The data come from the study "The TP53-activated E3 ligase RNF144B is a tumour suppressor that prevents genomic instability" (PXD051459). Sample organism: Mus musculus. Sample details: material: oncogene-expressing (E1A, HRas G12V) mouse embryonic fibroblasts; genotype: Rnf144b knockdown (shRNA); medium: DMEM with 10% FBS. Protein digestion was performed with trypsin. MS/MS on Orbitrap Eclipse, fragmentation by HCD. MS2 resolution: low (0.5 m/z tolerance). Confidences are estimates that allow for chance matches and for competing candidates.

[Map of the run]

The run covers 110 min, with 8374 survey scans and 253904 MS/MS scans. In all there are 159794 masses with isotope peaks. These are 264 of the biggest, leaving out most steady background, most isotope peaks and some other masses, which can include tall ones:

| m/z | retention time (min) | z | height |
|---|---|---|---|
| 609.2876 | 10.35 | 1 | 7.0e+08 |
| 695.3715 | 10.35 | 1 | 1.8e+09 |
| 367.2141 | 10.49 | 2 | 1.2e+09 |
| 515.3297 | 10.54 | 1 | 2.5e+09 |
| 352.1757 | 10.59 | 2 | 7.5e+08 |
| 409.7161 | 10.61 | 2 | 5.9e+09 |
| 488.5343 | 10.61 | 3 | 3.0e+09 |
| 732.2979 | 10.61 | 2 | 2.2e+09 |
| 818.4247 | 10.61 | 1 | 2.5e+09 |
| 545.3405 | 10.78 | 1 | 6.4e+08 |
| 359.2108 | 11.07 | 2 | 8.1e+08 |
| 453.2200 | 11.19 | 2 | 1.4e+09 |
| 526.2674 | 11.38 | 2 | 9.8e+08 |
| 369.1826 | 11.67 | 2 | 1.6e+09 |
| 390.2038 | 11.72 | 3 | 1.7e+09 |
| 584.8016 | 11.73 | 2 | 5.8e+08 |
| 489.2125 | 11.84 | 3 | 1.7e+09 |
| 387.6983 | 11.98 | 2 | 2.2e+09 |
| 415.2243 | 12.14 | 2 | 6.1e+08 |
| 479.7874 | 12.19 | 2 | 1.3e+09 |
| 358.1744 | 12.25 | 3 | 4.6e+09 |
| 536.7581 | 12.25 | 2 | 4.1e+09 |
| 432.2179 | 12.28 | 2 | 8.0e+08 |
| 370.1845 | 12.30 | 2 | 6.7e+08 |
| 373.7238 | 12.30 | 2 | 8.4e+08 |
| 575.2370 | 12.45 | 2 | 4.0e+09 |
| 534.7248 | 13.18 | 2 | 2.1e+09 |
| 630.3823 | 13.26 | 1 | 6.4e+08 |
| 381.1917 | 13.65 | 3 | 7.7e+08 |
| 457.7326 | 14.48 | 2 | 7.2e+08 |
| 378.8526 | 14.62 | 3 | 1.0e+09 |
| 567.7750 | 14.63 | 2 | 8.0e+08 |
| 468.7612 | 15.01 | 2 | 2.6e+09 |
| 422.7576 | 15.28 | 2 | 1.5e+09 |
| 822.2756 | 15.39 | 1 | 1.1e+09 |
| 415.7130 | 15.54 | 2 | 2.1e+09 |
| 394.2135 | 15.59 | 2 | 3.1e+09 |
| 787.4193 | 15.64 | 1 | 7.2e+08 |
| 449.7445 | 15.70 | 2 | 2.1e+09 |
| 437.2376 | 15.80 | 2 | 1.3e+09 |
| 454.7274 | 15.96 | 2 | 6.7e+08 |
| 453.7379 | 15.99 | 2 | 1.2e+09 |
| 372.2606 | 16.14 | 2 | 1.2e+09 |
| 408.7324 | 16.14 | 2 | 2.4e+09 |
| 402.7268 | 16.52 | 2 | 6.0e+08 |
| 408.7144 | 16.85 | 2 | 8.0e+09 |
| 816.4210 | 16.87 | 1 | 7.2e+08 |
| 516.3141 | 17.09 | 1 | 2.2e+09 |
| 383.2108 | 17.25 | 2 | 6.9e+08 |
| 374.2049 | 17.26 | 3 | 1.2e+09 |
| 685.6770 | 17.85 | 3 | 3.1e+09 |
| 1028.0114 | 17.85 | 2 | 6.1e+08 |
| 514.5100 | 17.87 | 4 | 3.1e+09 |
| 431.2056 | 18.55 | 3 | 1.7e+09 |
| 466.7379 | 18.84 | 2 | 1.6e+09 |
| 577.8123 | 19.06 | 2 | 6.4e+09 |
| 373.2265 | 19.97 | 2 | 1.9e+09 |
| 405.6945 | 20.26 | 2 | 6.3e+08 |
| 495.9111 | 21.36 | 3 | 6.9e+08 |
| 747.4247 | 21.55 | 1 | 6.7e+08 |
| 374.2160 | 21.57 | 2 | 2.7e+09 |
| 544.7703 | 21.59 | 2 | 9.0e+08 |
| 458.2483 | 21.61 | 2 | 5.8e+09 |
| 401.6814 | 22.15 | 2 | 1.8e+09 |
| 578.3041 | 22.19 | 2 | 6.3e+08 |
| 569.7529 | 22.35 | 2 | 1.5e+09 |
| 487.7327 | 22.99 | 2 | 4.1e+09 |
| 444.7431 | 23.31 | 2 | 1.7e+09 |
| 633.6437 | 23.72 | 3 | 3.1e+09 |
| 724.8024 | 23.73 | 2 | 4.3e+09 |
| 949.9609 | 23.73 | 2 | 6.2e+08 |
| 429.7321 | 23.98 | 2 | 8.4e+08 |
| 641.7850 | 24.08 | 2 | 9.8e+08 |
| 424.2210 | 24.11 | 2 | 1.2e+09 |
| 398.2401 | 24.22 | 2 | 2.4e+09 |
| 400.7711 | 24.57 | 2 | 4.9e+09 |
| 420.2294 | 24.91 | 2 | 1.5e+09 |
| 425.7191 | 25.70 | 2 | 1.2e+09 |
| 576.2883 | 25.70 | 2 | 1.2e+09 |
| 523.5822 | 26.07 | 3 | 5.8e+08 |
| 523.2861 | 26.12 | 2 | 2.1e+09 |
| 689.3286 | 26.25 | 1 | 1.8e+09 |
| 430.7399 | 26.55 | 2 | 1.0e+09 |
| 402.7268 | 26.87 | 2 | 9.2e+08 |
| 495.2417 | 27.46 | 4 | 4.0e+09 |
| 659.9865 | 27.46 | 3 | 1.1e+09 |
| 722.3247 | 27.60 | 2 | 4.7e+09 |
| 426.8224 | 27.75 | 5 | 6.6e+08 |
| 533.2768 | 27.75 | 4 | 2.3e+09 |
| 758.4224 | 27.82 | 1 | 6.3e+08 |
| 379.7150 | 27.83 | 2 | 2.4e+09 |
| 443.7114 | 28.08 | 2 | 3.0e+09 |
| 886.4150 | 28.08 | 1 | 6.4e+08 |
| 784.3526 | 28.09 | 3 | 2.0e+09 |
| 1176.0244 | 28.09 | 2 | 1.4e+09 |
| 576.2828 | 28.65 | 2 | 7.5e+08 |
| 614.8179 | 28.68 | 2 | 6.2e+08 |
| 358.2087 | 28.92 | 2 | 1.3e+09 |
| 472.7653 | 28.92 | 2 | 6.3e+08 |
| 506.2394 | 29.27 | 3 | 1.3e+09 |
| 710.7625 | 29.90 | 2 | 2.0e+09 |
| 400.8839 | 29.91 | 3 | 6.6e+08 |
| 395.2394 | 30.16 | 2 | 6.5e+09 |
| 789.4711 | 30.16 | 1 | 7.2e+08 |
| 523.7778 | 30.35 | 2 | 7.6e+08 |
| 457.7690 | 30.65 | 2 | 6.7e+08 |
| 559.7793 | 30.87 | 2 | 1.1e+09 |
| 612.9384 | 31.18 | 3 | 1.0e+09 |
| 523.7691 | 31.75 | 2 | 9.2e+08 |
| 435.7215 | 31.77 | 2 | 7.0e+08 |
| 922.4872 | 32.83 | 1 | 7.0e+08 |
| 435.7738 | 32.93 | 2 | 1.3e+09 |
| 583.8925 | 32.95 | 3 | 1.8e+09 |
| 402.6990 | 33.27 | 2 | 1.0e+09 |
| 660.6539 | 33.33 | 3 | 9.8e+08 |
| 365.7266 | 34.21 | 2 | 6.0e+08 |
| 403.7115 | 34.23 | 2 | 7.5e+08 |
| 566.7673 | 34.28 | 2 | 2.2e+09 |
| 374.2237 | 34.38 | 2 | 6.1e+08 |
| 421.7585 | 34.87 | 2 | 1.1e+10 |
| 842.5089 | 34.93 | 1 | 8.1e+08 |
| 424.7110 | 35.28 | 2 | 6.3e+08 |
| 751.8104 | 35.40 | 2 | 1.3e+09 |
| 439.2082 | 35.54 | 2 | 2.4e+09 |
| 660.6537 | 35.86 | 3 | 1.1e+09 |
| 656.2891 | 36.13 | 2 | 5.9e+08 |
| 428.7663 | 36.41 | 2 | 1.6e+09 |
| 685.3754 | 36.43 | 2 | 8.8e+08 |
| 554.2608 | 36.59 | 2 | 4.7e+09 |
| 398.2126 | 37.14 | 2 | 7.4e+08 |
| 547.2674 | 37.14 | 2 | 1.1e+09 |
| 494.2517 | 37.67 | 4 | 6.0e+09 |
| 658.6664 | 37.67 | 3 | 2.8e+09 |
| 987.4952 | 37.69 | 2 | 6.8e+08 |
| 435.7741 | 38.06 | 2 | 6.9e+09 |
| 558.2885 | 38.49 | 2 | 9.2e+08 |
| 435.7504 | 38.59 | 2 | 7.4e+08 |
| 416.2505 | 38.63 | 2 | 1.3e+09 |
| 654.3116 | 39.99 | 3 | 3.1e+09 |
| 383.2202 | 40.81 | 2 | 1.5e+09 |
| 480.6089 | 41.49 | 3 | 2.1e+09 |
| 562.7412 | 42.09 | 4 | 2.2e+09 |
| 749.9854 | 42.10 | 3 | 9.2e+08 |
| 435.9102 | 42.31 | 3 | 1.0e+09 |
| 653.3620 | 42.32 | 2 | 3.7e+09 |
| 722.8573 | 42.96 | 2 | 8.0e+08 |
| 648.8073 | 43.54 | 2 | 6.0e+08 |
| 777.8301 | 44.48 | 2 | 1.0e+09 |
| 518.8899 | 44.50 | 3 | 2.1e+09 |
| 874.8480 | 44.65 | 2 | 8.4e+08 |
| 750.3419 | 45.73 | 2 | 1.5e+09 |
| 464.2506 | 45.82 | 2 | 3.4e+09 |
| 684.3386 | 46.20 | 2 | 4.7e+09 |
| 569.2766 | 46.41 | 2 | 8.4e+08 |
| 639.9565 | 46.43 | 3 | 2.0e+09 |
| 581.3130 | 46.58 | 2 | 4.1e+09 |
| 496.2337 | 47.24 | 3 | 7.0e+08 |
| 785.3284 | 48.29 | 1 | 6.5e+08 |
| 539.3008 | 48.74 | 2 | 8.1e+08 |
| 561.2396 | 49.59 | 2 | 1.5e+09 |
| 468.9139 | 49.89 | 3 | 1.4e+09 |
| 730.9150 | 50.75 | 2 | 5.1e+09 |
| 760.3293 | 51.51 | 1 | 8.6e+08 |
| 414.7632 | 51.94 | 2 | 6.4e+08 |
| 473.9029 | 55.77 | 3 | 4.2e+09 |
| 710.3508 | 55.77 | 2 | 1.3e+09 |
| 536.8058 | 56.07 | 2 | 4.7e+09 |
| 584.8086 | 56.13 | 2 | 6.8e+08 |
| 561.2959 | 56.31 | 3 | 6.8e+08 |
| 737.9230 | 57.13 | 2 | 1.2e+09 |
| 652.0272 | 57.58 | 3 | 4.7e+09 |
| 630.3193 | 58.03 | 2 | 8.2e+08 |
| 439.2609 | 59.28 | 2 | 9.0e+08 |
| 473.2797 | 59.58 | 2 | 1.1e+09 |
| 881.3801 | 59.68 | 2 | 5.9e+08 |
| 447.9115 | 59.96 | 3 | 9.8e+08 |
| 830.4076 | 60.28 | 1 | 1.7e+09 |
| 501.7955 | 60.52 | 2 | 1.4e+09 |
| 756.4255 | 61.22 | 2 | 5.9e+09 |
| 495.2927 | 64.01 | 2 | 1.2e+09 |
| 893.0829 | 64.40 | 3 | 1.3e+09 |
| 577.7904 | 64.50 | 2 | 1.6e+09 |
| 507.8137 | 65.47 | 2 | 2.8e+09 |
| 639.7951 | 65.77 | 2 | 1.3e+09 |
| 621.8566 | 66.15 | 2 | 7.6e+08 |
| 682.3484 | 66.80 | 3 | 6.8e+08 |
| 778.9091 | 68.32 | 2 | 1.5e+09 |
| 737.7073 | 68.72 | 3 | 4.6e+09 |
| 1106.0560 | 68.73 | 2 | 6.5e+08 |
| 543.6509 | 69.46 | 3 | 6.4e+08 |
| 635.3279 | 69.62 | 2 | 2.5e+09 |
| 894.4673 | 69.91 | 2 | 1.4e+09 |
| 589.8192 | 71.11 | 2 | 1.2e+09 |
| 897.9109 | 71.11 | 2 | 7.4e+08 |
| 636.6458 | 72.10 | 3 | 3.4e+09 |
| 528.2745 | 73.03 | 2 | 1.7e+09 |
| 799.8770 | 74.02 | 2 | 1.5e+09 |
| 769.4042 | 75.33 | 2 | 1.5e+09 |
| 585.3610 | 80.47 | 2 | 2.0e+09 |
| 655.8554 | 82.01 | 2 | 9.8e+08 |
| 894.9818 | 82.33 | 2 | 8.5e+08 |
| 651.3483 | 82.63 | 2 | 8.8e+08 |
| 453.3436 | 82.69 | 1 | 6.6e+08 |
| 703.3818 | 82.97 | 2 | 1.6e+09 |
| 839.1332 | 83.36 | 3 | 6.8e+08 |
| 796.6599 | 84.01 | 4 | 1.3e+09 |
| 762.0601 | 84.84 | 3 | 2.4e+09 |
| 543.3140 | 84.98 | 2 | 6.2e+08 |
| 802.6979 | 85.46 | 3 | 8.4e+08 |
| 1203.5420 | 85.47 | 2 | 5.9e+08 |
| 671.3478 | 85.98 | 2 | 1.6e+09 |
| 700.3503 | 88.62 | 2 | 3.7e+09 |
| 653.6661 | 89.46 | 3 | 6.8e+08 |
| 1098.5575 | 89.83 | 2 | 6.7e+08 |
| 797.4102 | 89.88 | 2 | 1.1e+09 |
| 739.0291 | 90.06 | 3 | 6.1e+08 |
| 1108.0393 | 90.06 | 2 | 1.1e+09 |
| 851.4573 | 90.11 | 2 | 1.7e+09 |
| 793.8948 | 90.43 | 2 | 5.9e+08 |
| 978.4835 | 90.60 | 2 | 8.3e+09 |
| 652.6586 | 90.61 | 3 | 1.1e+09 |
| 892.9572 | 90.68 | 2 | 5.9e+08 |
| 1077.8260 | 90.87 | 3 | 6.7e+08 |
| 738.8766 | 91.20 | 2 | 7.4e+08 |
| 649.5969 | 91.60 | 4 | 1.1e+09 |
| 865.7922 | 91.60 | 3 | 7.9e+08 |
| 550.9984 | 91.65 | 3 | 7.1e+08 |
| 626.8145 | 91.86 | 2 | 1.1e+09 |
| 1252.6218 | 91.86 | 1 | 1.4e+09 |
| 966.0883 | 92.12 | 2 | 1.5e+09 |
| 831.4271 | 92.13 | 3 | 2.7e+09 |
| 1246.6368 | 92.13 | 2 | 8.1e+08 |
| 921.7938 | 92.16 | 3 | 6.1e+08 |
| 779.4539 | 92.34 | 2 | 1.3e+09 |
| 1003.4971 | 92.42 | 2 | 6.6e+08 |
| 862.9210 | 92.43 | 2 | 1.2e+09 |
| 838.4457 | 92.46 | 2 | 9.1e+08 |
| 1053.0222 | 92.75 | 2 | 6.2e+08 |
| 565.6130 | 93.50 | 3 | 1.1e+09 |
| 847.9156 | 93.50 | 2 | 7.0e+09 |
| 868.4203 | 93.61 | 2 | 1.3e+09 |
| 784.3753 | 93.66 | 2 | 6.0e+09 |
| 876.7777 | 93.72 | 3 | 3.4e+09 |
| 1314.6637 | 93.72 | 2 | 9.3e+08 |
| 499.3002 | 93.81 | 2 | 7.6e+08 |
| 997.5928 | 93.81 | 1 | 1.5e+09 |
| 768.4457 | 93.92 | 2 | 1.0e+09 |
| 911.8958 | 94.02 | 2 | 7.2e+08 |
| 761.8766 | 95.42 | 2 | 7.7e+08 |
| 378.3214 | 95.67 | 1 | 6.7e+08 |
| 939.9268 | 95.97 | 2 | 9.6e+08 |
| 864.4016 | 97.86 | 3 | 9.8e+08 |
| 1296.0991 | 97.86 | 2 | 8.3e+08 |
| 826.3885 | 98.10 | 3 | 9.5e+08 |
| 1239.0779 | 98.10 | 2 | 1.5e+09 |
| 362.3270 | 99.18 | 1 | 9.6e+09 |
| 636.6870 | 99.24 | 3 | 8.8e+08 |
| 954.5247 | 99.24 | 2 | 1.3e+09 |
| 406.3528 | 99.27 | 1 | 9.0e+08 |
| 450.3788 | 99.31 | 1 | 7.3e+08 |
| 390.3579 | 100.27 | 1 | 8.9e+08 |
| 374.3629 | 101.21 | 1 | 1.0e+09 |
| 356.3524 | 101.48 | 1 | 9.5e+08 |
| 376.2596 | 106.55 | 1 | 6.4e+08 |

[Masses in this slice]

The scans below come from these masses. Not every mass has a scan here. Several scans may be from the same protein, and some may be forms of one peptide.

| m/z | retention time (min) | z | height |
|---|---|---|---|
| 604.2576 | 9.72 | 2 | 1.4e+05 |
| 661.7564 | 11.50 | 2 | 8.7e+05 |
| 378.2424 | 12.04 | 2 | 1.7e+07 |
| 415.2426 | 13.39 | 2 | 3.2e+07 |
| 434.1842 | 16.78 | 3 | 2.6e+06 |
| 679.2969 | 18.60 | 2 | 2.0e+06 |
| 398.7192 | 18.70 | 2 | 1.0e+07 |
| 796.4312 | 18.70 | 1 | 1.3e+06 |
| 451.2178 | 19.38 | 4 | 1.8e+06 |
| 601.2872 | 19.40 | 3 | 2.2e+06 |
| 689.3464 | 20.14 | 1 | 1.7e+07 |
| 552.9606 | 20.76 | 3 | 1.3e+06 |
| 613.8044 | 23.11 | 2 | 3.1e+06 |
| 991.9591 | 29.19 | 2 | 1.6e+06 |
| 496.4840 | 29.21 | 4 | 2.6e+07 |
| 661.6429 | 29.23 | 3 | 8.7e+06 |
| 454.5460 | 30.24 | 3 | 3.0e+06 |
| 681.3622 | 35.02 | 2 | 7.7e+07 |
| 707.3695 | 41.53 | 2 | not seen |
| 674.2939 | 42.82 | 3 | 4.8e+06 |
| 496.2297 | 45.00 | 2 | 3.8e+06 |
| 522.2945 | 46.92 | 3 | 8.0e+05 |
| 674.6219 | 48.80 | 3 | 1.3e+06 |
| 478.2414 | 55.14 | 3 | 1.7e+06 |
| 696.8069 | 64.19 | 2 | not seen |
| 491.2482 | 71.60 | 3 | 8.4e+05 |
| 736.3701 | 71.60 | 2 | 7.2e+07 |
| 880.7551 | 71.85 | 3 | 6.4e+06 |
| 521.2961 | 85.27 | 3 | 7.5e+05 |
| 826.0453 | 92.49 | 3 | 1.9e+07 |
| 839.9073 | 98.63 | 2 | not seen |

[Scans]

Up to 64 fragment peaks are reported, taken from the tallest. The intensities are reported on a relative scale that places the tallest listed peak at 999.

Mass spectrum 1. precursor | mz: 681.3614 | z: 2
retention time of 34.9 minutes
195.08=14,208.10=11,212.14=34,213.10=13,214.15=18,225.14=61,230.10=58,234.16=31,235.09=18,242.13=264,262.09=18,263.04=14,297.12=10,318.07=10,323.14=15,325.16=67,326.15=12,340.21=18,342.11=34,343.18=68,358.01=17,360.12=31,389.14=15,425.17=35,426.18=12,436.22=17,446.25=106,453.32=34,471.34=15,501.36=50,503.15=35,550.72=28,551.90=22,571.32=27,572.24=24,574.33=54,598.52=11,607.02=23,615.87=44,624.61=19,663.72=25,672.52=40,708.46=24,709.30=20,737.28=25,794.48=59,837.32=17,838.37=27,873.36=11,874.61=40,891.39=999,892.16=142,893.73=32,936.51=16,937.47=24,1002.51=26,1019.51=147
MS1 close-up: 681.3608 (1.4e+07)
Peaks accounted for:
y4	503.15
y5 +A	574.33
y6 +Y	737.28
y7 +G	794.48
y8 +P	891.39
y8++	446.25
y9 +Q	1019.51
b2 +IQ	242.13
b3 +T	343.18
y9-NH3	1002.51
b2-NH3	225.14
b3-H2O	325.16
b4-H2O	453.32
p-H2O++	672.52
Best candidate: IQTQPGYANTLR
Probability correct: 99%
Source protein: Solute carrier family 25 member 3 (Slc25a3, Q8VEM8)

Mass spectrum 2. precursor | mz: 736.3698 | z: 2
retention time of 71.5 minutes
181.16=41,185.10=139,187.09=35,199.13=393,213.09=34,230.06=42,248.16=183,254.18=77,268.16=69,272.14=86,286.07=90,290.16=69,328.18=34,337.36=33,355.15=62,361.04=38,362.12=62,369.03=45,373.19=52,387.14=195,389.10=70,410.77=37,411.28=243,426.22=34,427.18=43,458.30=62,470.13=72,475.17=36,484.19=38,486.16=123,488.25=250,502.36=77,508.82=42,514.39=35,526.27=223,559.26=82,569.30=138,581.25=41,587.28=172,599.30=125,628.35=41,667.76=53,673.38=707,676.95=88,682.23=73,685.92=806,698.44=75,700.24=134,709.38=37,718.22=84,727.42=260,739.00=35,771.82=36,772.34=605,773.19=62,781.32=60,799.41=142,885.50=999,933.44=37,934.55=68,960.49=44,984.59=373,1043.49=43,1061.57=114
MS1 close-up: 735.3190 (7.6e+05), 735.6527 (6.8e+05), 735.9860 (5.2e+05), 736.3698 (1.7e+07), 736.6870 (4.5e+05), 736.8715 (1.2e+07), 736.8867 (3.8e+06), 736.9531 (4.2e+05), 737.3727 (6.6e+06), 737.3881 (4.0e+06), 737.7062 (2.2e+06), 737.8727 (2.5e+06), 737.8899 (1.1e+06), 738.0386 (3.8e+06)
Peaks accounted for:
y2 +TK	248.16
y3 +Y	411.28
y4 +D	526.27
y5 +F	673.38
y6 +V	772.34
y7 +L	885.50
y8 +V	984.59
y12++	685.92
b2 +TP	199.13
b3 +S	286.07
b4 +S	373.19
b5 +D	488.25
b6 +V	587.28
b7 +L	700.24
b8 +V	799.41
b10 +FD	1061.57
y12-H2O++	676.95
b2-H2O	181.16
b3-H2O	268.16
b4-H2O	355.15
b5-H2O	470.13
b6-H2O	569.30
b10-H2O	1043.49
a6	559.26
p-H2O++	727.42
y6 isotope	773.19
Best candidate: TPSSDVLVFDYTK
Probability correct: 99%
Source protein: Histone-binding protein RBBP7 (Rbbp7, Q60973) (or a close relative)

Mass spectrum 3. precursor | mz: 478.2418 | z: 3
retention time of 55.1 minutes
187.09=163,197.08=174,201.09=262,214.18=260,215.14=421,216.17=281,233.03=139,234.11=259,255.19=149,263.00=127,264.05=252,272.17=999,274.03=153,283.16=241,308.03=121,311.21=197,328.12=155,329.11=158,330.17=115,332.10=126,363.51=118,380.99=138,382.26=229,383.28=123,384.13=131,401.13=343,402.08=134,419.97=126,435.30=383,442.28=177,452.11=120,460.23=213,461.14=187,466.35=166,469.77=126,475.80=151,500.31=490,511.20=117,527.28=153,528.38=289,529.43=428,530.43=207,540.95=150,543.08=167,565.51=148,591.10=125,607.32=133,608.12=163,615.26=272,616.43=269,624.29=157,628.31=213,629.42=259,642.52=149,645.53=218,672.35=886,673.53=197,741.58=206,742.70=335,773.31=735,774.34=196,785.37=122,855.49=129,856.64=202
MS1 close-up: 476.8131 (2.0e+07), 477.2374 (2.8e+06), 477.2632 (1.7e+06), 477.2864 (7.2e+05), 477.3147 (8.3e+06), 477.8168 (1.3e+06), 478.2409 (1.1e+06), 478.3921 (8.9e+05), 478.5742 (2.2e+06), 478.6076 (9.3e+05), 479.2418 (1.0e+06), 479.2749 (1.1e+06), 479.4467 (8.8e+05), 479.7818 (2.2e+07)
Peaks accounted for:
y2 +PR	272.17
y3 +E	401.13
y4 +V	500.31
y5 +D	615.26
y6 +G	672.35
y7 +T	773.31
b4	329.11
b5 +M	460.23
y2-NH3	255.19
b4-H2O	311.21
y6 isotope	673.53
y7 isotope	774.34
Best candidate: GGTLMTVTGDVEPR
Probability correct: 99%
Source protein: Cleavage stimulation factor subunit 2 (Cstf2, Q8BIQ5)

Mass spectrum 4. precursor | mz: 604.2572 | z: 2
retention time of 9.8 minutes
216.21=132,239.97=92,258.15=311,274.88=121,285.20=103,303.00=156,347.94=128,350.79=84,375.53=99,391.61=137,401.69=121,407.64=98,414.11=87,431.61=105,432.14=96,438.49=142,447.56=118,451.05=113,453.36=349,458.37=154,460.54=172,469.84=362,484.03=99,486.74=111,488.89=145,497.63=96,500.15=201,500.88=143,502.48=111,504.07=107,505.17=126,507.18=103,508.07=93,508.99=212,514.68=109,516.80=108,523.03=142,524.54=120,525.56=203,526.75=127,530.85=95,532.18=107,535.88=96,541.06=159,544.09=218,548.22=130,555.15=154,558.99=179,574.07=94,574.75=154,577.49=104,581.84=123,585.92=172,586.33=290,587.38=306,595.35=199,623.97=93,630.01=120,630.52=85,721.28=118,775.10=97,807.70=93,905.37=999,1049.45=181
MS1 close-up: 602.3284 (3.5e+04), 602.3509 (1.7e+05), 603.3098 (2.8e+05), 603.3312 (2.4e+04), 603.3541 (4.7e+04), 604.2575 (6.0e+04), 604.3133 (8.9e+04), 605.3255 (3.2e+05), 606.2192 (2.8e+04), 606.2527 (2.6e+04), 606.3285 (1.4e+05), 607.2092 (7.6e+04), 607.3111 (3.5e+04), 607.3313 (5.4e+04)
Peaks accounted for:
y6	721.28
y8 +PS	905.37
y8++	453.36
y10 +GS	1049.45
b3 +SAG	216.21
b4 +S	303.00
b7 +PSS	574.07
y2-H2O	258.15
b4-H2O	285.20
p-H2O++	595.35
Best candidate: SAGSPSSDQDEK
Probability correct: 99%
Source protein: Protein PRRC2C (Prrc2c, Q3TLH4)

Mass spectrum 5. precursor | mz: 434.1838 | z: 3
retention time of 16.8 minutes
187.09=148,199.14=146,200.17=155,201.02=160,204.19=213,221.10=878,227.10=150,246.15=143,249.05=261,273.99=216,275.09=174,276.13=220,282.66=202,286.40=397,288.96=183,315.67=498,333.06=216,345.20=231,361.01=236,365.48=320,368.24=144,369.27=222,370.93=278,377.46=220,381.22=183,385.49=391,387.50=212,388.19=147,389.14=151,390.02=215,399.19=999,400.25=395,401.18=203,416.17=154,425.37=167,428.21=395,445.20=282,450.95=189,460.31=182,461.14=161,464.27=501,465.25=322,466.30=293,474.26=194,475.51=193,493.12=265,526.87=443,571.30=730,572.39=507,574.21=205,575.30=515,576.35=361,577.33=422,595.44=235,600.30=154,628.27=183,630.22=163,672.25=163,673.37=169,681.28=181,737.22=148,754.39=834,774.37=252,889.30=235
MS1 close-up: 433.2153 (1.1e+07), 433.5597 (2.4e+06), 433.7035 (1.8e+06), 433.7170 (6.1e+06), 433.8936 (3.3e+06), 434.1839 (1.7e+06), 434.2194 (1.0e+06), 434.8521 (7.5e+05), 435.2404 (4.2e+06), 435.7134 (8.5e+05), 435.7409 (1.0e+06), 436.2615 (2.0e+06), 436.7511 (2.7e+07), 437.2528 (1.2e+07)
Peaks accounted for:
y2 +AR	246.15
y3 +S	333.06
y4 +C[+57.0215]	493.12
y5 +H	630.22
y5++	315.67
y7 +GS	774.37
y8 +D	889.30
y8++	445.20
y9++ +Y	526.87
y10++ +F	600.30
b2 +TF	249.05
a2	221.10
p-H2O+++	428.21
Best candidate: TFYDGSHC[+57.0215]SAR
Probability correct: 99%
Source protein: S-methyl-5'-thioadenosine phosphorylase (Mtap, Q9CQ65)

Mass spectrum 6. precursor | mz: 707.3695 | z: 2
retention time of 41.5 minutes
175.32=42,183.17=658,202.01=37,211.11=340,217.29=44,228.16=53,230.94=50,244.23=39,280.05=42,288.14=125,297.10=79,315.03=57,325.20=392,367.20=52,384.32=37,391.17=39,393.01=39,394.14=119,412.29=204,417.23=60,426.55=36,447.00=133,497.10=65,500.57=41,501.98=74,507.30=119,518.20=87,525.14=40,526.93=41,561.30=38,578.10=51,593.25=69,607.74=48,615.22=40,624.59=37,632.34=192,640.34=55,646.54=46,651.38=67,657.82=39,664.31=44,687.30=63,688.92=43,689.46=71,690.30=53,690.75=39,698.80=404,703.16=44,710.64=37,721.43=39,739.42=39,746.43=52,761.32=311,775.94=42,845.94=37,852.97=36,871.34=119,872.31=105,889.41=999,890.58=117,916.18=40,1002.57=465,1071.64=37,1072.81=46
Peaks accounted for:
y2 +LR	288.14
y3 +E	417.23
y4 +T	518.20
y5 +N	632.34
y6 +E	761.32
y7 +Q	889.41
y8 +I	1002.57
b2 +PL	211.11
b3 +N	325.20
b4 +S	412.29
y5-NH3	615.22
y7-H2O	871.34
b4-H2O	394.14
b5-H2O	507.30
a2	183.17
a3	297.10
p-H2O++	698.80
y7 isotope	890.58
Best candidate: PLNSIQENTELR
Probability correct: 99%
Source protein: Kinesin-like protein KIF11 (Kif11, Q6P9P6)

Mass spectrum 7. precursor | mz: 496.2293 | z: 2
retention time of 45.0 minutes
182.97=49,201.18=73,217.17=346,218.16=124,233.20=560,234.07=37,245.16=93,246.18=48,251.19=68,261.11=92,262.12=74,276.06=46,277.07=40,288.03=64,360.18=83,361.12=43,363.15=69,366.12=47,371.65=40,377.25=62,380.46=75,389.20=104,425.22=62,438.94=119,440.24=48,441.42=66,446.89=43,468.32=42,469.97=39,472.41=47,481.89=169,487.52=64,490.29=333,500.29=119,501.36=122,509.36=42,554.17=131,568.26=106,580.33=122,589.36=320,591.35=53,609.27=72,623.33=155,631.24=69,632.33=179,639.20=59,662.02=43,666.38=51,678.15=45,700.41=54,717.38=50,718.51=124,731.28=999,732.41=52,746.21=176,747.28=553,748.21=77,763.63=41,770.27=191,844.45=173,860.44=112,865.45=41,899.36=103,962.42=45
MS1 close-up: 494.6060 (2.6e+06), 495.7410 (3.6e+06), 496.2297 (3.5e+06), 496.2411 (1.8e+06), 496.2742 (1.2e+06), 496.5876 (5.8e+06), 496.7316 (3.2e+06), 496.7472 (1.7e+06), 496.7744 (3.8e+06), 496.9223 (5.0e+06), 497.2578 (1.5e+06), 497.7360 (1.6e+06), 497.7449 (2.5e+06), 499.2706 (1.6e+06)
Peaks accounted for:
y2 +AR	246.18
y6	731.28
y7 +E	860.44
b2 +ME	261.11
b3 +Q	389.20
b5 +EL	631.24
b6 +D	746.21
b4-H2O	500.29
a2	233.20
y6 isotope	732.41
Best candidate: MEQELDAR
Probability correct: 85%
Source protein: Golgin subfamily A member 1 (Golga1, Q9CW79)

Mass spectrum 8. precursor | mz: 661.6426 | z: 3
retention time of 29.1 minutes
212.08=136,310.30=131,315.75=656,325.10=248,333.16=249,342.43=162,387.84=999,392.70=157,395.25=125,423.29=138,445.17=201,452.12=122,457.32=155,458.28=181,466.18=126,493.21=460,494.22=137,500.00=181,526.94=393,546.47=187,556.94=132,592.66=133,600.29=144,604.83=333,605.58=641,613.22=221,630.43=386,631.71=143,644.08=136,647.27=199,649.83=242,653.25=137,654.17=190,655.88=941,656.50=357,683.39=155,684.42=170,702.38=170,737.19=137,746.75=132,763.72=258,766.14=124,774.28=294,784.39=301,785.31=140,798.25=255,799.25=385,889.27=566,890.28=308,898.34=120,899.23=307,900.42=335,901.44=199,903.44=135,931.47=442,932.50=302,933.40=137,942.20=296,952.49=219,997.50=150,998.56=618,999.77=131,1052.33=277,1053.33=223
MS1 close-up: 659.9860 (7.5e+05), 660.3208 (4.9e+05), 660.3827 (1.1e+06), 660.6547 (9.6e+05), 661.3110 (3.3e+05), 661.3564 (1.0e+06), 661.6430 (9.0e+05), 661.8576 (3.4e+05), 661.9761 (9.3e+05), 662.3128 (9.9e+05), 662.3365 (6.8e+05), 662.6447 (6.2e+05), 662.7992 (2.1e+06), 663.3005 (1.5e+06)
Relative to scan 5, the neutral mass is about 682.38 Da heavier. Shared peaks include that scan's y4, y5, y5++, y7, y8, y8++, y9++ and y10++. Moved by the same mass: that scan's b2 to 931.47 (b8 here).
Peaks accounted for:
y3 +SAR	333.16
y4 +C[+57.0215]	493.21
y5 +H	630.43
y5++	315.75
y7 +GS	774.28
y7++	387.84
y8 +D	889.27
y8++	445.17
y9 +Y	1052.33
y9++	526.94
y10++ +F	600.29
b4	458.28
b6 +PQ	683.39
b6++	342.43
b7 +T	784.39
b7++	392.70
b8 +F	931.47
b8++	466.18
b10++ +YD	605.58
y5-NH3	613.22
b8-H2O++	457.32
p-H2O+++	655.88
y4 isotope	494.22
b7 isotope	785.31
y8 isotope	890.28
b8 isotope	932.50
y9 isotope	1053.33
Best candidate: TSLRPQTFYDGSHC[+57.0215]SAR
Probability correct: 99%
Source protein: S-methyl-5'-thioadenosine phosphorylase (Mtap, Q9CQ65)

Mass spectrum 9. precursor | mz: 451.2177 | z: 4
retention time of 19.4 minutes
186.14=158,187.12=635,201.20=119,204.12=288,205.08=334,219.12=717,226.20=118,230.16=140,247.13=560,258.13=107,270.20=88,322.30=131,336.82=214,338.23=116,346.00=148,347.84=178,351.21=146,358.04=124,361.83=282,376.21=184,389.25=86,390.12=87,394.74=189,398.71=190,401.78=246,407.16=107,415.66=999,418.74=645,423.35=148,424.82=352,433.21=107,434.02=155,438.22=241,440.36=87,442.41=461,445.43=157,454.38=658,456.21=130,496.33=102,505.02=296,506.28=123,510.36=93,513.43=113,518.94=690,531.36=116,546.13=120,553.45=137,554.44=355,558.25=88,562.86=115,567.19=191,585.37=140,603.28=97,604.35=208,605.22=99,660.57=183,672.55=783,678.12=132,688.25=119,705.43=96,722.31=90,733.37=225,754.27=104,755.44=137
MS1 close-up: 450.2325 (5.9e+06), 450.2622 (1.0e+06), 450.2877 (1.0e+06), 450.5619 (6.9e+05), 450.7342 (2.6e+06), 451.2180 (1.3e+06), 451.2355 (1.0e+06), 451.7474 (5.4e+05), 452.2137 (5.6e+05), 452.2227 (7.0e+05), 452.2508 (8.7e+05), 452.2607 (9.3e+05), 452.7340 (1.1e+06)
Peaks accounted for:
y2 +GK	204.12
y3 +F	351.21
y4 +S	438.22
y5 +E	567.19
b4	456.21
b5 +E	585.37
b6 +H	722.31
b6++	361.83
b7++ +N	418.74
b8++ +A	454.38
b9++ +E	518.94
b10++ +A	554.44
y2-H2O	186.14
Best candidate: RAIDEHNAEAQESFGK
Probability correct: 99%
Source protein: Kinesin-like protein KIF11 (Kif11, Q6P9P6)

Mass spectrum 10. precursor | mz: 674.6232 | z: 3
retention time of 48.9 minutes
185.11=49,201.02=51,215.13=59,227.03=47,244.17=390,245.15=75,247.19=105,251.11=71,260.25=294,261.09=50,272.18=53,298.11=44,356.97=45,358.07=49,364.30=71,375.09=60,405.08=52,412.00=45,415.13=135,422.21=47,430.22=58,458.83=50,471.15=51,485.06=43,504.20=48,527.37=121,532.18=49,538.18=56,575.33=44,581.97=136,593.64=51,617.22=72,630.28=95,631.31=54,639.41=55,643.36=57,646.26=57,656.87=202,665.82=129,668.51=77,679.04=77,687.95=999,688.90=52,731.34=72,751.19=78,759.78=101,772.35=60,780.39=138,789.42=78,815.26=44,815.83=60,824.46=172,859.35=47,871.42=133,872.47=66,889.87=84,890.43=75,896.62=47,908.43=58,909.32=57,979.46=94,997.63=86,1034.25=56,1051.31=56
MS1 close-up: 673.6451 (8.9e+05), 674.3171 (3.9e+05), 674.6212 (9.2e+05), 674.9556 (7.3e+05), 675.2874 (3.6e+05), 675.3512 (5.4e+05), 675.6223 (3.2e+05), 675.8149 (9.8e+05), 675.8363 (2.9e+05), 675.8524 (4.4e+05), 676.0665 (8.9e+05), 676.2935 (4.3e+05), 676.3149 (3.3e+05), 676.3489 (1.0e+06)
Peaks accounted for:
y6	772.35
y7 +S	859.35
y10++ +SSE	581.97
y11++ +N[+0.9840]	639.41
y12++ +P	687.95
y13++ +S	731.34
y14++ +G	759.78
y15++ +E	824.46
y16++ +M	889.87
b2 +DQ	244.17
b3 +M	375.09
b4 +E	504.20
b10	1034.25
b2-NH3	227.03
b3-NH3	358.07
b6-H2O or y11-H2O++	630.28
Best candidate: DQMEGSPN[+0.9840]SSESFEHIAR
Probability correct: 95%
Source protein: Protein PRRC2C (Prrc2c, Q3TLH4)

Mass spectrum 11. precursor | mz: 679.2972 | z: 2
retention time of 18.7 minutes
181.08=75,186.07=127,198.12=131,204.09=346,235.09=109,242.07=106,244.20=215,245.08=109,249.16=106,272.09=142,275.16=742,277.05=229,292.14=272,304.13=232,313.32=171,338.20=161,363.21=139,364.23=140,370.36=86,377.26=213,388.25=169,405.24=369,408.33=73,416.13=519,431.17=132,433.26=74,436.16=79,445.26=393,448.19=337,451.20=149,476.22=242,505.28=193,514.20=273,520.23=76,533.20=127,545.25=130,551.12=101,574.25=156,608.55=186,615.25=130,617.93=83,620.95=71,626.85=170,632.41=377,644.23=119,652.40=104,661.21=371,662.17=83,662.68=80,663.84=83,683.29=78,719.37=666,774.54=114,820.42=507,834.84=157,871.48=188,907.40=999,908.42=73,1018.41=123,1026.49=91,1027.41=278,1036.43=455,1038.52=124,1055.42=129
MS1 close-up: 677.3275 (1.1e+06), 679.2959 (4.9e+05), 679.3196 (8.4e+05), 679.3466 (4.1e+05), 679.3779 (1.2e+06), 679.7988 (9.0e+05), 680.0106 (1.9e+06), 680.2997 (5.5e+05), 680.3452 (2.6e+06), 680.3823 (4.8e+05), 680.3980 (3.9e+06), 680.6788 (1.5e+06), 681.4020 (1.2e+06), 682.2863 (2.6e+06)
Peaks accounted for:
y4	416.13
y5 +E	545.25
y6 +S	632.41
y7 +S	719.37
y8 +T	820.42
y9 +S	907.40
y10 +E	1036.43
b4	451.20
y6-NH3	615.25
y10-H2O	1018.41
b3-H2O	304.13
b4-H2O	433.26
b5-H2O	520.23
y9 isotope	908.42
Best candidate: SSFESTSSEPSGR
Probability correct: 99%
Source protein: Methylated-DNA--protein-cysteine methyltransferase (Mgmt, P26187)

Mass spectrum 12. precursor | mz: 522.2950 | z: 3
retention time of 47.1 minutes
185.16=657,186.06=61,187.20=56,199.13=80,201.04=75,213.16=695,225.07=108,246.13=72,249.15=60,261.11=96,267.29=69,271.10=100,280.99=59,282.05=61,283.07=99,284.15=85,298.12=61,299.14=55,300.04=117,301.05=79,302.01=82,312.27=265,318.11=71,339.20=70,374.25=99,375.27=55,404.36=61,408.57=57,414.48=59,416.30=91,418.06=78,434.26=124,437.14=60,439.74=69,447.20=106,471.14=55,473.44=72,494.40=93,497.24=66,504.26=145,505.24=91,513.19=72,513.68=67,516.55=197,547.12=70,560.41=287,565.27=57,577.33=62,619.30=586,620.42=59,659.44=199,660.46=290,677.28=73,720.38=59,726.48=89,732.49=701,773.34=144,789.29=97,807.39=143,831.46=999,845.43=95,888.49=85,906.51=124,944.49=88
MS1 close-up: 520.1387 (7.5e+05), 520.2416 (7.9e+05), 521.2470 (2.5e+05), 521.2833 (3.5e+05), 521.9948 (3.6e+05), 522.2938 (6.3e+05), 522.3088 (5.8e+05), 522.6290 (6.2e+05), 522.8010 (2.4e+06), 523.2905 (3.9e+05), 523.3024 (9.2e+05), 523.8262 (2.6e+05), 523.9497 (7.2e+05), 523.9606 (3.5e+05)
Peaks accounted for:
y2 +NK	261.11
y3 +L	374.25
y4 +V	473.44
y5 +S	560.41
y6 +V	659.44
y8 +SV	845.43
y14++	726.48
b2 +IV	213.16
b4 +SH	437.14
b7 +PAD	720.38
b8 +S	807.39
b8++	404.36
b9 +V	906.51
b9-H2O	888.49
b10-H2O++	494.40
a2	185.16
a6	577.33
Best candidate: IVSHPADSVVSVLNK
Probability correct: 99%
Source protein: Solute carrier family 25 member 3 (Slc25a3, Q8VEM8)

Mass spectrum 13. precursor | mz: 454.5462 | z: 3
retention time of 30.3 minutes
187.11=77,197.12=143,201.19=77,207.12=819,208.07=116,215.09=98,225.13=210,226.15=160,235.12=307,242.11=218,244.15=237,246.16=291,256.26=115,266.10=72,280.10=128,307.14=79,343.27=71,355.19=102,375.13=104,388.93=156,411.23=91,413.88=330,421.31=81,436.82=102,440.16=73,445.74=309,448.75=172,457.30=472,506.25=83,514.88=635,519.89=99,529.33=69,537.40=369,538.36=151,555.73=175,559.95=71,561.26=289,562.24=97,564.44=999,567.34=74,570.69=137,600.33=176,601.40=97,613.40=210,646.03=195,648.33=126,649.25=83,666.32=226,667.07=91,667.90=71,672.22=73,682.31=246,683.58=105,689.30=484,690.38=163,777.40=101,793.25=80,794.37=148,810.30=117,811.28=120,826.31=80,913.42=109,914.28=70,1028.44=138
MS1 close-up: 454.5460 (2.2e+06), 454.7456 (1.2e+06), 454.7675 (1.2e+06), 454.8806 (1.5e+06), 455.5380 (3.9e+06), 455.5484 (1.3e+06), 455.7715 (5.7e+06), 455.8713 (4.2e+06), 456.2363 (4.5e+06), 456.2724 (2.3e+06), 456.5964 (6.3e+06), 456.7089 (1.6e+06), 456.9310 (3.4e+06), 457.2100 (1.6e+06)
Peaks accounted for:
y2 +AR	246.16
y3 +E	375.13
y4 +W	561.26
y5 +Q	689.30
y6 +H	826.31
y6++	413.88
y7 +S	913.42
y7++	457.30
y8 +D	1028.44
y8++	514.88
y9++ +V	564.44
y10++ +Y	646.03
b2 +AY	235.12
y5-NH3	672.22
a2	207.12
y4 isotope	562.24
y5 isotope	690.38
y7 isotope	914.28
Best candidate: AYVDSHQWEAR
Probability correct: 99%
Source protein: Small ribosomal subunit protein mS27 (Mrps27, Q8BK72)

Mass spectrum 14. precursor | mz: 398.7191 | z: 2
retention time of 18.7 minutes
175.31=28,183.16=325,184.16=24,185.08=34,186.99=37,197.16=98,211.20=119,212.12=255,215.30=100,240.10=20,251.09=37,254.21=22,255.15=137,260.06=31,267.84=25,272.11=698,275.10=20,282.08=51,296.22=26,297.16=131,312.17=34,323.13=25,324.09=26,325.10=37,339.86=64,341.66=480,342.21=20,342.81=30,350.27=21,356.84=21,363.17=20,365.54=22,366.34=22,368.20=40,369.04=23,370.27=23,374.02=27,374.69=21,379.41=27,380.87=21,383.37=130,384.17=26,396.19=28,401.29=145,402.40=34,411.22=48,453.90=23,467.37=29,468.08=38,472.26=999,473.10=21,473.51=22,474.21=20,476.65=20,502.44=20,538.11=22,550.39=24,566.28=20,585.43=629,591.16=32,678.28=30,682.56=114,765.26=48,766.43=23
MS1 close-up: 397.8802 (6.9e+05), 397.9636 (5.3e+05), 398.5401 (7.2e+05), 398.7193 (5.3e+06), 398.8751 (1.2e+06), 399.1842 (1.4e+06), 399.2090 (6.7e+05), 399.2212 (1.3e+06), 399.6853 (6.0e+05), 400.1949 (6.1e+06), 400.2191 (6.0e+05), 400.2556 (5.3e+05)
Peaks accounted for:
y2 +PR	272.11
y3 +E	401.29
y4 +A	472.26
y5 +L	585.43
y6 +P	682.56
y6++	341.66
b3 +GGP	212.12
b4 +L	325.10
b5 +A	396.19
y2-H2O	254.21
y2-NH3	255.15
a4	297.16
y3 isotope	402.40
y4 isotope	473.10
Best candidate: GGPLAEPR
Probability correct: 99%
Source protein: Cleavage stimulation factor subunit 2 (Cstf2, Q8BIQ5)

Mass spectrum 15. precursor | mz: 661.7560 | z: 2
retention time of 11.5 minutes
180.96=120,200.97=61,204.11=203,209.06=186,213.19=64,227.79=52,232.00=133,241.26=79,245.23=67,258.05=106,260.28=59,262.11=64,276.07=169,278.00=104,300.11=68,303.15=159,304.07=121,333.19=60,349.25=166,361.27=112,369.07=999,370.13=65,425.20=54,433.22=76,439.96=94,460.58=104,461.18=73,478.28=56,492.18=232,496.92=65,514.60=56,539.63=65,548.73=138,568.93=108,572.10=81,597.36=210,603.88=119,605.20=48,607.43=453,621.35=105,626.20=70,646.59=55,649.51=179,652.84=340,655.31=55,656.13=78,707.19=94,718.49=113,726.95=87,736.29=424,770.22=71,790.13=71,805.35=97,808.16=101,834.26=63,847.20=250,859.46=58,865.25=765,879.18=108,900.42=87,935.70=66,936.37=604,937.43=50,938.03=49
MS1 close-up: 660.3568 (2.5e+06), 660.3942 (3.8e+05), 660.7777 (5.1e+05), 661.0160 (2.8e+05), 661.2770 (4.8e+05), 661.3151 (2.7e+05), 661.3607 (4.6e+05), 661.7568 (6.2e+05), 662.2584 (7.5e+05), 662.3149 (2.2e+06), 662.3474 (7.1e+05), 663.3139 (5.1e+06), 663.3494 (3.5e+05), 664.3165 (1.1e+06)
Peaks accounted for:
y2 +EK	276.07
y4 +SE	492.18
y5 +D	607.43
y6 +E	736.29
y7 +E	865.25
y7++	433.22
y8 +A	936.37
y9++ +C[+57.0215]	548.73
y10++ +P	597.36
y2-H2O	258.05
b2-H2O	209.06
b3-H2O	369.07
p-H2O++	652.84
b3-H2O isotope	370.13
y8 isotope	937.43
Best candidate: EPC[+57.0215]AEEDSEEK
Probability correct: 99%
Source protein: E3 ubiquitin-protein ligase Mdm2 (Mdm2, P23804)

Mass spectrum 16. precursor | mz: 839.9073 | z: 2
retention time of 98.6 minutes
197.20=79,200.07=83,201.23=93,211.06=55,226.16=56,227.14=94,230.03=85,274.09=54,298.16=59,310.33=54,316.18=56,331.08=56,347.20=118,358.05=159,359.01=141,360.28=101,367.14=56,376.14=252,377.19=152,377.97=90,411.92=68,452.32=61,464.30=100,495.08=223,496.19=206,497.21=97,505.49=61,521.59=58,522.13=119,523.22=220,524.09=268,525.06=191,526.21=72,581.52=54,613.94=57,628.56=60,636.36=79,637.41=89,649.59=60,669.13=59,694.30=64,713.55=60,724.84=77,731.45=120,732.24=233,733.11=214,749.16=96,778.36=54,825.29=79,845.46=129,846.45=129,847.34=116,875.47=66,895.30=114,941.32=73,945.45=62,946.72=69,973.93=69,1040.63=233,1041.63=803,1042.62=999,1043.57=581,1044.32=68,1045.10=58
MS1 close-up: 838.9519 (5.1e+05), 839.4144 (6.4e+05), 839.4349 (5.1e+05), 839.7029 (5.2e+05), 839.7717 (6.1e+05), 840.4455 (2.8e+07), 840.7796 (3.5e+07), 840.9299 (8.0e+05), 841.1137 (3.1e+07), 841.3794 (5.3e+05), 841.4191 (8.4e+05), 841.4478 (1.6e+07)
Peaks accounted for: no assignments
Best candidate: not identified

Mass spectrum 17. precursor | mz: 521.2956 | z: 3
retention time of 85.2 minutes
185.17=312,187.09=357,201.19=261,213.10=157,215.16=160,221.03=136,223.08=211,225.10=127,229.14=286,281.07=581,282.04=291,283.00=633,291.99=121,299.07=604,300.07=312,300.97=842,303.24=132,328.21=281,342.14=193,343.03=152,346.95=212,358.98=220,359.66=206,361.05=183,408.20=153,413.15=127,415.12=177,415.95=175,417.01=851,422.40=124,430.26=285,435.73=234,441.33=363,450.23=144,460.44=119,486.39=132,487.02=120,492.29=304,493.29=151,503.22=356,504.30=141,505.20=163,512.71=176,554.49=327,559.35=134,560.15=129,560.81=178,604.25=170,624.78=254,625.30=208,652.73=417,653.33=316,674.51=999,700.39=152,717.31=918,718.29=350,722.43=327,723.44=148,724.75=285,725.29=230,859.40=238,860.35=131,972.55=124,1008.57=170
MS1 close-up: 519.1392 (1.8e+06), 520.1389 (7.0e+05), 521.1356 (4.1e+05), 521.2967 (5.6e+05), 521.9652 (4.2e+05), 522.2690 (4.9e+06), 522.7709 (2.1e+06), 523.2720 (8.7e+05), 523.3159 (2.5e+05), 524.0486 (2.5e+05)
Peaks accounted for:
y4	460.44
y5 +V	559.35
y6 +Y	722.43
y7 +H	859.40
y7++	430.26
y8 +L	972.55
y8++	487.02
y9++ +F	560.81
y10++ +E	624.78
y10+++	417.01
y11++ +V	674.51
y11+++	450.23
y12++ +T	725.29
b2 +LT	215.16
y2-NH3	229.14
a2	187.09
y6 isotope	723.44
y7 isotope	860.35
Best candidate: LTVEFLHYVITAR
Probability correct: 90%
Close rivals: IVDIIYQPQAVFR (5%)
Another sequence also explains some of the peaks.

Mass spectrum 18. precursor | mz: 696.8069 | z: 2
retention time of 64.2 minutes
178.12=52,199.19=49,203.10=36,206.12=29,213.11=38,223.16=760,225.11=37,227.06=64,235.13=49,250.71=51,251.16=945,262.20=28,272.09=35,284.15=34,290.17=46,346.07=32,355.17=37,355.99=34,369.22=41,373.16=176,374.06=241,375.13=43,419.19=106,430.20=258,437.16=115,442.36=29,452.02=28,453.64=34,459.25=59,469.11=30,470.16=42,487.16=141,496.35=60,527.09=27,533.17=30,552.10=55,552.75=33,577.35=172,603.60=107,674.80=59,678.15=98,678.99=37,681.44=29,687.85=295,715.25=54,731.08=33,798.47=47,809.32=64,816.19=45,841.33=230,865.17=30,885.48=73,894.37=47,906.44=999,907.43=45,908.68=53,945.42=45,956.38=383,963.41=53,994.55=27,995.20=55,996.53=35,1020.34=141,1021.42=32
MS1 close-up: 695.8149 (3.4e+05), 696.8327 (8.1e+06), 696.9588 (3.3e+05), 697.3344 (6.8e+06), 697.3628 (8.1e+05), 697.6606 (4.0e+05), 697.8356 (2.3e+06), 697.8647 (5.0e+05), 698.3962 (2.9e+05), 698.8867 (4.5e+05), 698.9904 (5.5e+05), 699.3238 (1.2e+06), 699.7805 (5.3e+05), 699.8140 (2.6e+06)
Peaks accounted for: no assignments
Best candidate: unknown

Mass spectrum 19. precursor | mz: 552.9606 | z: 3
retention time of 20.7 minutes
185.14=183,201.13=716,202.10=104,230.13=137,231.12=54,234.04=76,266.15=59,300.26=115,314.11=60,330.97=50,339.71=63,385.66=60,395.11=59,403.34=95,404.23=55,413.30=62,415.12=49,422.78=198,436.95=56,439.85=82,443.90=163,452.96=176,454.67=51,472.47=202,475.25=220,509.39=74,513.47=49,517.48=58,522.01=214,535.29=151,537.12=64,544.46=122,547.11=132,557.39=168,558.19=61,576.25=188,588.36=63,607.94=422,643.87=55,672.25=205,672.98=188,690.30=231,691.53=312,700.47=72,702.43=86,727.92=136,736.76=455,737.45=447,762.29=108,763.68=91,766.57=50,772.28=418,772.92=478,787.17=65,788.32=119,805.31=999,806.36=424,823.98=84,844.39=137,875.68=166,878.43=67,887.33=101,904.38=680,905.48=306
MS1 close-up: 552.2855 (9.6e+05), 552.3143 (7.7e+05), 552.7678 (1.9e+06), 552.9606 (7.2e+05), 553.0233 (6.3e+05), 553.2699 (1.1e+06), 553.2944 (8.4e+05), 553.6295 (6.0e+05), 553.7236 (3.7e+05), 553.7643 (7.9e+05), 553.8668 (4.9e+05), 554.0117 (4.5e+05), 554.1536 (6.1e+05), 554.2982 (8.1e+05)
Peaks accounted for:
y6	588.36
y8++ +QR	436.95
y9++ +A	472.47
y10++ +V	522.01
y11++ +A	557.39
y12++ +T	607.94
y13++ +E	672.25
y14++ +E	736.76
y15++ +A	772.28
b2 +IA	185.14
b3 +E	314.11
b10++	535.29
b14++	691.53
p-H2O+++	547.11
Best candidate: IAEETAVAQRPGGTTR
Probability correct: 99%
Source protein: Golgin subfamily A member 1 (Golga1, Q9CW79)

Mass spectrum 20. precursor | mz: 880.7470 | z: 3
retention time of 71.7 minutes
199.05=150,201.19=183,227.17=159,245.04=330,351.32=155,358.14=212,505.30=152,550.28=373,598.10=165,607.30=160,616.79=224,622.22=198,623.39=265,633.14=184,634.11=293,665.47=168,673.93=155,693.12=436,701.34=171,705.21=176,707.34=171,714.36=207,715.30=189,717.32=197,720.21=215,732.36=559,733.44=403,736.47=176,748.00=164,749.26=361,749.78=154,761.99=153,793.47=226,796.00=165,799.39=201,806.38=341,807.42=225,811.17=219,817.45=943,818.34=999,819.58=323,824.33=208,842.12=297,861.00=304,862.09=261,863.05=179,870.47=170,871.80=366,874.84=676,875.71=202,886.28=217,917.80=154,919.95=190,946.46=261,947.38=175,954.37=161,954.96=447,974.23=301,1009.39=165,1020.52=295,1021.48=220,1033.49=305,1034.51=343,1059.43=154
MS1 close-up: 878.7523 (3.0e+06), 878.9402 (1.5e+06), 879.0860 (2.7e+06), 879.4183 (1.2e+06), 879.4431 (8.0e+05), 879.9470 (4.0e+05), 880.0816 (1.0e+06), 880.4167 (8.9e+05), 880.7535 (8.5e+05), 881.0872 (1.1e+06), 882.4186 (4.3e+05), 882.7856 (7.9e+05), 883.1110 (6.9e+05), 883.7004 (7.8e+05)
Peaks accounted for:
y6	622.22
y8 +LA	806.38
y10 +TI	1020.52
y13++ +HN[+0.9840]E	701.34
y14++ +P	749.78
y15++ +S	793.47
y17++ +HW	954.96
y20+++ +FQV	761.99
b2 +DE	245.04
b3 +I	358.14
b4 +F	505.30
b6 +QV	732.36
b13++	811.17
b16++ +TIL	974.23
b6-H2O	714.36
b5 or y12++	633.14
p-H2O+++	874.84
y8 isotope	807.42
y10 isotope	1021.48
Best candidate: DEIFQVHWSPHN[+0.9840]ETILASSGTDR
Probability correct: 90%
Source protein: Histone-binding protein RBBP7 (Rbbp7, Q60973)

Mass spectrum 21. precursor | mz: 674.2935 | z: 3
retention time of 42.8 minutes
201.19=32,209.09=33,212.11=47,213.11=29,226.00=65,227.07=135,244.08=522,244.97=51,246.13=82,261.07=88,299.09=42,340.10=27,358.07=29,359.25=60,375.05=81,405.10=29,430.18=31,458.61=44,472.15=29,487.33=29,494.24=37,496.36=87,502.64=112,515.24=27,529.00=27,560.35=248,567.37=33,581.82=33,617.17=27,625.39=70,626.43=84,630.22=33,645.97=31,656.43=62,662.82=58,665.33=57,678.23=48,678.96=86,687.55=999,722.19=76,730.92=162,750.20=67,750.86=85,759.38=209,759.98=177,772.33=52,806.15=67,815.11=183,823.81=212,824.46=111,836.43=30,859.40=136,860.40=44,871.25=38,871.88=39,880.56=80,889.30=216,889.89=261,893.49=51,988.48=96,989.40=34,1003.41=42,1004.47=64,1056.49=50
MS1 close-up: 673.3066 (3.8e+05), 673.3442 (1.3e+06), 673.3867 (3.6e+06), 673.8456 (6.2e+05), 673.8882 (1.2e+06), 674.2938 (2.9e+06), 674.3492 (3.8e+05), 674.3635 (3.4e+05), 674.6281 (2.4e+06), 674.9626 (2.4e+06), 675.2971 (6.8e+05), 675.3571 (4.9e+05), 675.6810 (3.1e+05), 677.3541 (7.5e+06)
Compared with scan 10, this peptide measures about 0.99 Da lighter. Shared peaks include that scan's b2, b3, y6, y7, y12++, y13++, y14++ and y16++.
Peaks accounted for:
y2 +AR	246.13
y3 +I	359.25
y4 +H	496.36
y6 +FE	772.33
y7 +S	859.40
y8 +E	988.48
y12++	687.55
y13++ +S	730.92
y14++ +G	759.38
y15++ +E	823.81
y16++ +M	889.89
b2 +DQ	244.08
b3 +M	375.05
y15-H2O++	815.11
y16-H2O++	880.56
b2-NH3	227.07
b3-NH3	358.07
y7 isotope	860.40
y8 isotope	989.40
Best candidate: DQMEGSPNSSESFEHIAR
Probability correct: 99%
Source protein: Protein PRRC2C (Prrc2c, Q3TLH4)

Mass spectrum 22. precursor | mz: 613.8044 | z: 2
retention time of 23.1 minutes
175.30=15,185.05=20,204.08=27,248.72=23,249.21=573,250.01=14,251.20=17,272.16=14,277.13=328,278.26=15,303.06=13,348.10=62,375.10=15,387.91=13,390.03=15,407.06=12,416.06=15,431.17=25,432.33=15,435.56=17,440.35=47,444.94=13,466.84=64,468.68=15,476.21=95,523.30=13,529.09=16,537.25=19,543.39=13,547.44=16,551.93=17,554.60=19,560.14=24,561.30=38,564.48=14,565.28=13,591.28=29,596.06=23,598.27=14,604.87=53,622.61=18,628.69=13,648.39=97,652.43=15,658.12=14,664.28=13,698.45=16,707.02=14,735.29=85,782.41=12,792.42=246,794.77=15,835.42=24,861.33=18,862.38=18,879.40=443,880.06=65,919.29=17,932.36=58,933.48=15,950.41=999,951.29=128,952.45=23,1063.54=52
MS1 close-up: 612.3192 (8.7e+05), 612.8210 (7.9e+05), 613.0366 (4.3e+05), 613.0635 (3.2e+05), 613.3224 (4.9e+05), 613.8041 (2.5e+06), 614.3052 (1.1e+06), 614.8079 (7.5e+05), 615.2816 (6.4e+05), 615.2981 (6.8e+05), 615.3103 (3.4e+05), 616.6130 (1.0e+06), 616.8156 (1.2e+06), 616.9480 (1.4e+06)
Peaks accounted for:
y4	476.21
y5 +D	591.28
y6 +G	648.39
y7 +S	735.29
y8 +G	792.42
y9 +S	879.40
y9++	440.35
y10 +A	950.41
y11 +L	1063.54
b2 +YL	277.13
b3 +A	348.10
y9-H2O++	431.17
y10-H2O	932.36
y10-H2O++	466.84
b6-H2O	561.30
a2	249.21
p-H2O++	604.87
y10 isotope	951.29
Best candidate: YLASGSGDTTVR
Probability correct: 99%
Source protein: Notchless protein homolog 1 (Nle1, Q8VEJ4)

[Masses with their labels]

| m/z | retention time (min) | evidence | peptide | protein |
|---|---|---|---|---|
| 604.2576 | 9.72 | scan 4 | SAGSPSSDQDEK | Prrc2c |
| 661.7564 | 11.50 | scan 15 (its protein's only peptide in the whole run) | EPC[+57.0215]AEEDSEEK | Mdm2 (rests on one peptide) |
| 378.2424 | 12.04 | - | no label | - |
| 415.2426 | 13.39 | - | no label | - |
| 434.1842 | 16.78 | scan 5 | TFYDGSHC[+57.0215]SAR | Mtap |
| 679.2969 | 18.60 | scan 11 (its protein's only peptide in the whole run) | SSFESTSSEPSGR | Mgmt (rests on one peptide) |
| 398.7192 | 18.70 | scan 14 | GGPLAEPR | Cstf2 |
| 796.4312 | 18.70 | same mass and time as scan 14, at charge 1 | GGPLAEPR | Cstf2 |
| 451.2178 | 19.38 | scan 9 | RAIDEHNAEAQESFGK | Kif11 |
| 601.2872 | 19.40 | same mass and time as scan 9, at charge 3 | RAIDEHNAEAQESFGK | Kif11 |
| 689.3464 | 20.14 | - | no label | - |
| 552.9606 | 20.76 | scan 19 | IAEETAVAQRPGGTTR | Golga1 |
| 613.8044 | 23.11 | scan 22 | YLASGSGDTTVR | Nle1 |
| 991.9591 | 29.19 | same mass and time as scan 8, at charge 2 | TSLRPQTFYDGSHC[+57.0215]SAR | Mtap |
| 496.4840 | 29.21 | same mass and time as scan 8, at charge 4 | TSLRPQTFYDGSHC[+57.0215]SAR | Mtap |
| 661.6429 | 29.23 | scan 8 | TSLRPQTFYDGSHC[+57.0215]SAR | Mtap |
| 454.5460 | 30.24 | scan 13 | AYVDSHQWEAR | Mrps27 |
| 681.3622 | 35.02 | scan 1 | IQTQPGYANTLR | Slc25a3 |
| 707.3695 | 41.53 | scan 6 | PLNSIQENTELR | Kif11 |
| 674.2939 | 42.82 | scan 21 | DQMEGSPNSSESFEHIAR | Prrc2c |
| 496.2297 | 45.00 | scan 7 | MEQELDAR | Golga1 |
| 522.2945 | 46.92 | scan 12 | IVSHPADSVVSVLNK | Slc25a3 |
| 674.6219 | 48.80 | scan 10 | DQMEGSPN[+0.9840]SSESFEHIAR | Prrc2c |
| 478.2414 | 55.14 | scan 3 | GGTLMTVTGDVEPR | Cstf2 |
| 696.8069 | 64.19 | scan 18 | no label | - |
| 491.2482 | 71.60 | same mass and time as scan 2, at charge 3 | TPSSDVLVFDYTK | Rbbp7 (or a close relative) |
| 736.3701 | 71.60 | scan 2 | TPSSDVLVFDYTK | Rbbp7 (or a close relative) |
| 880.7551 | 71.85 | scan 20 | DEIFQVHWSPHN[+0.9840]ETILASSGTDR | Rbbp7 |
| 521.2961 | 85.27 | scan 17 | LTVEFLHYVITAR | - |
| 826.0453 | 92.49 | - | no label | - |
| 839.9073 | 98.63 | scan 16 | no label | - |

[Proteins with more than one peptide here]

- Scans 1 and 12: 2 peptides of Solute carrier family 25 member 3 (Slc25a3, Q8VEM8). These scans cover residues 185-196 and 274-288 of its 357 residues.
- Scans 2 and 20: 2 peptides of Histone-binding protein RBBP7 (Rbbp7, Q60973). These scans cover residues 143-155 and 317-339 of its 425 residues. 1 of the peptides could also come from a close relative.
- Scans 3 and 14: 2 peptides of Cleavage stimulation factor subunit 2 (Cstf2, Q8BIQ5). These scans cover residues 331-344 and 377-384 of its 580 residues.
- Scans 4, 10 and 21: 2 peptides of Protein PRRC2C (Prrc2c, Q3TLH4). These scans cover residues 186-197 and 750-767 of its 2846 residues.
- Scans 5 and 8: 2 peptides of S-methyl-5'-thioadenosine phosphorylase (Mtap, Q9CQ65). These scans cover residues 117-133 of its 283 residues.
- Scans 6 and 9: 2 peptides of Kinesin-like protein KIF11 (Kif11, Q6P9P6). These scans cover residues 520-535 and 745-756 of its 1052 residues.
- Scans 7 and 19: 2 peptides of Golgin subfamily A member 1 (Golga1, Q9CW79). These scans cover residues 9-24 and 198-205 of its 758 residues.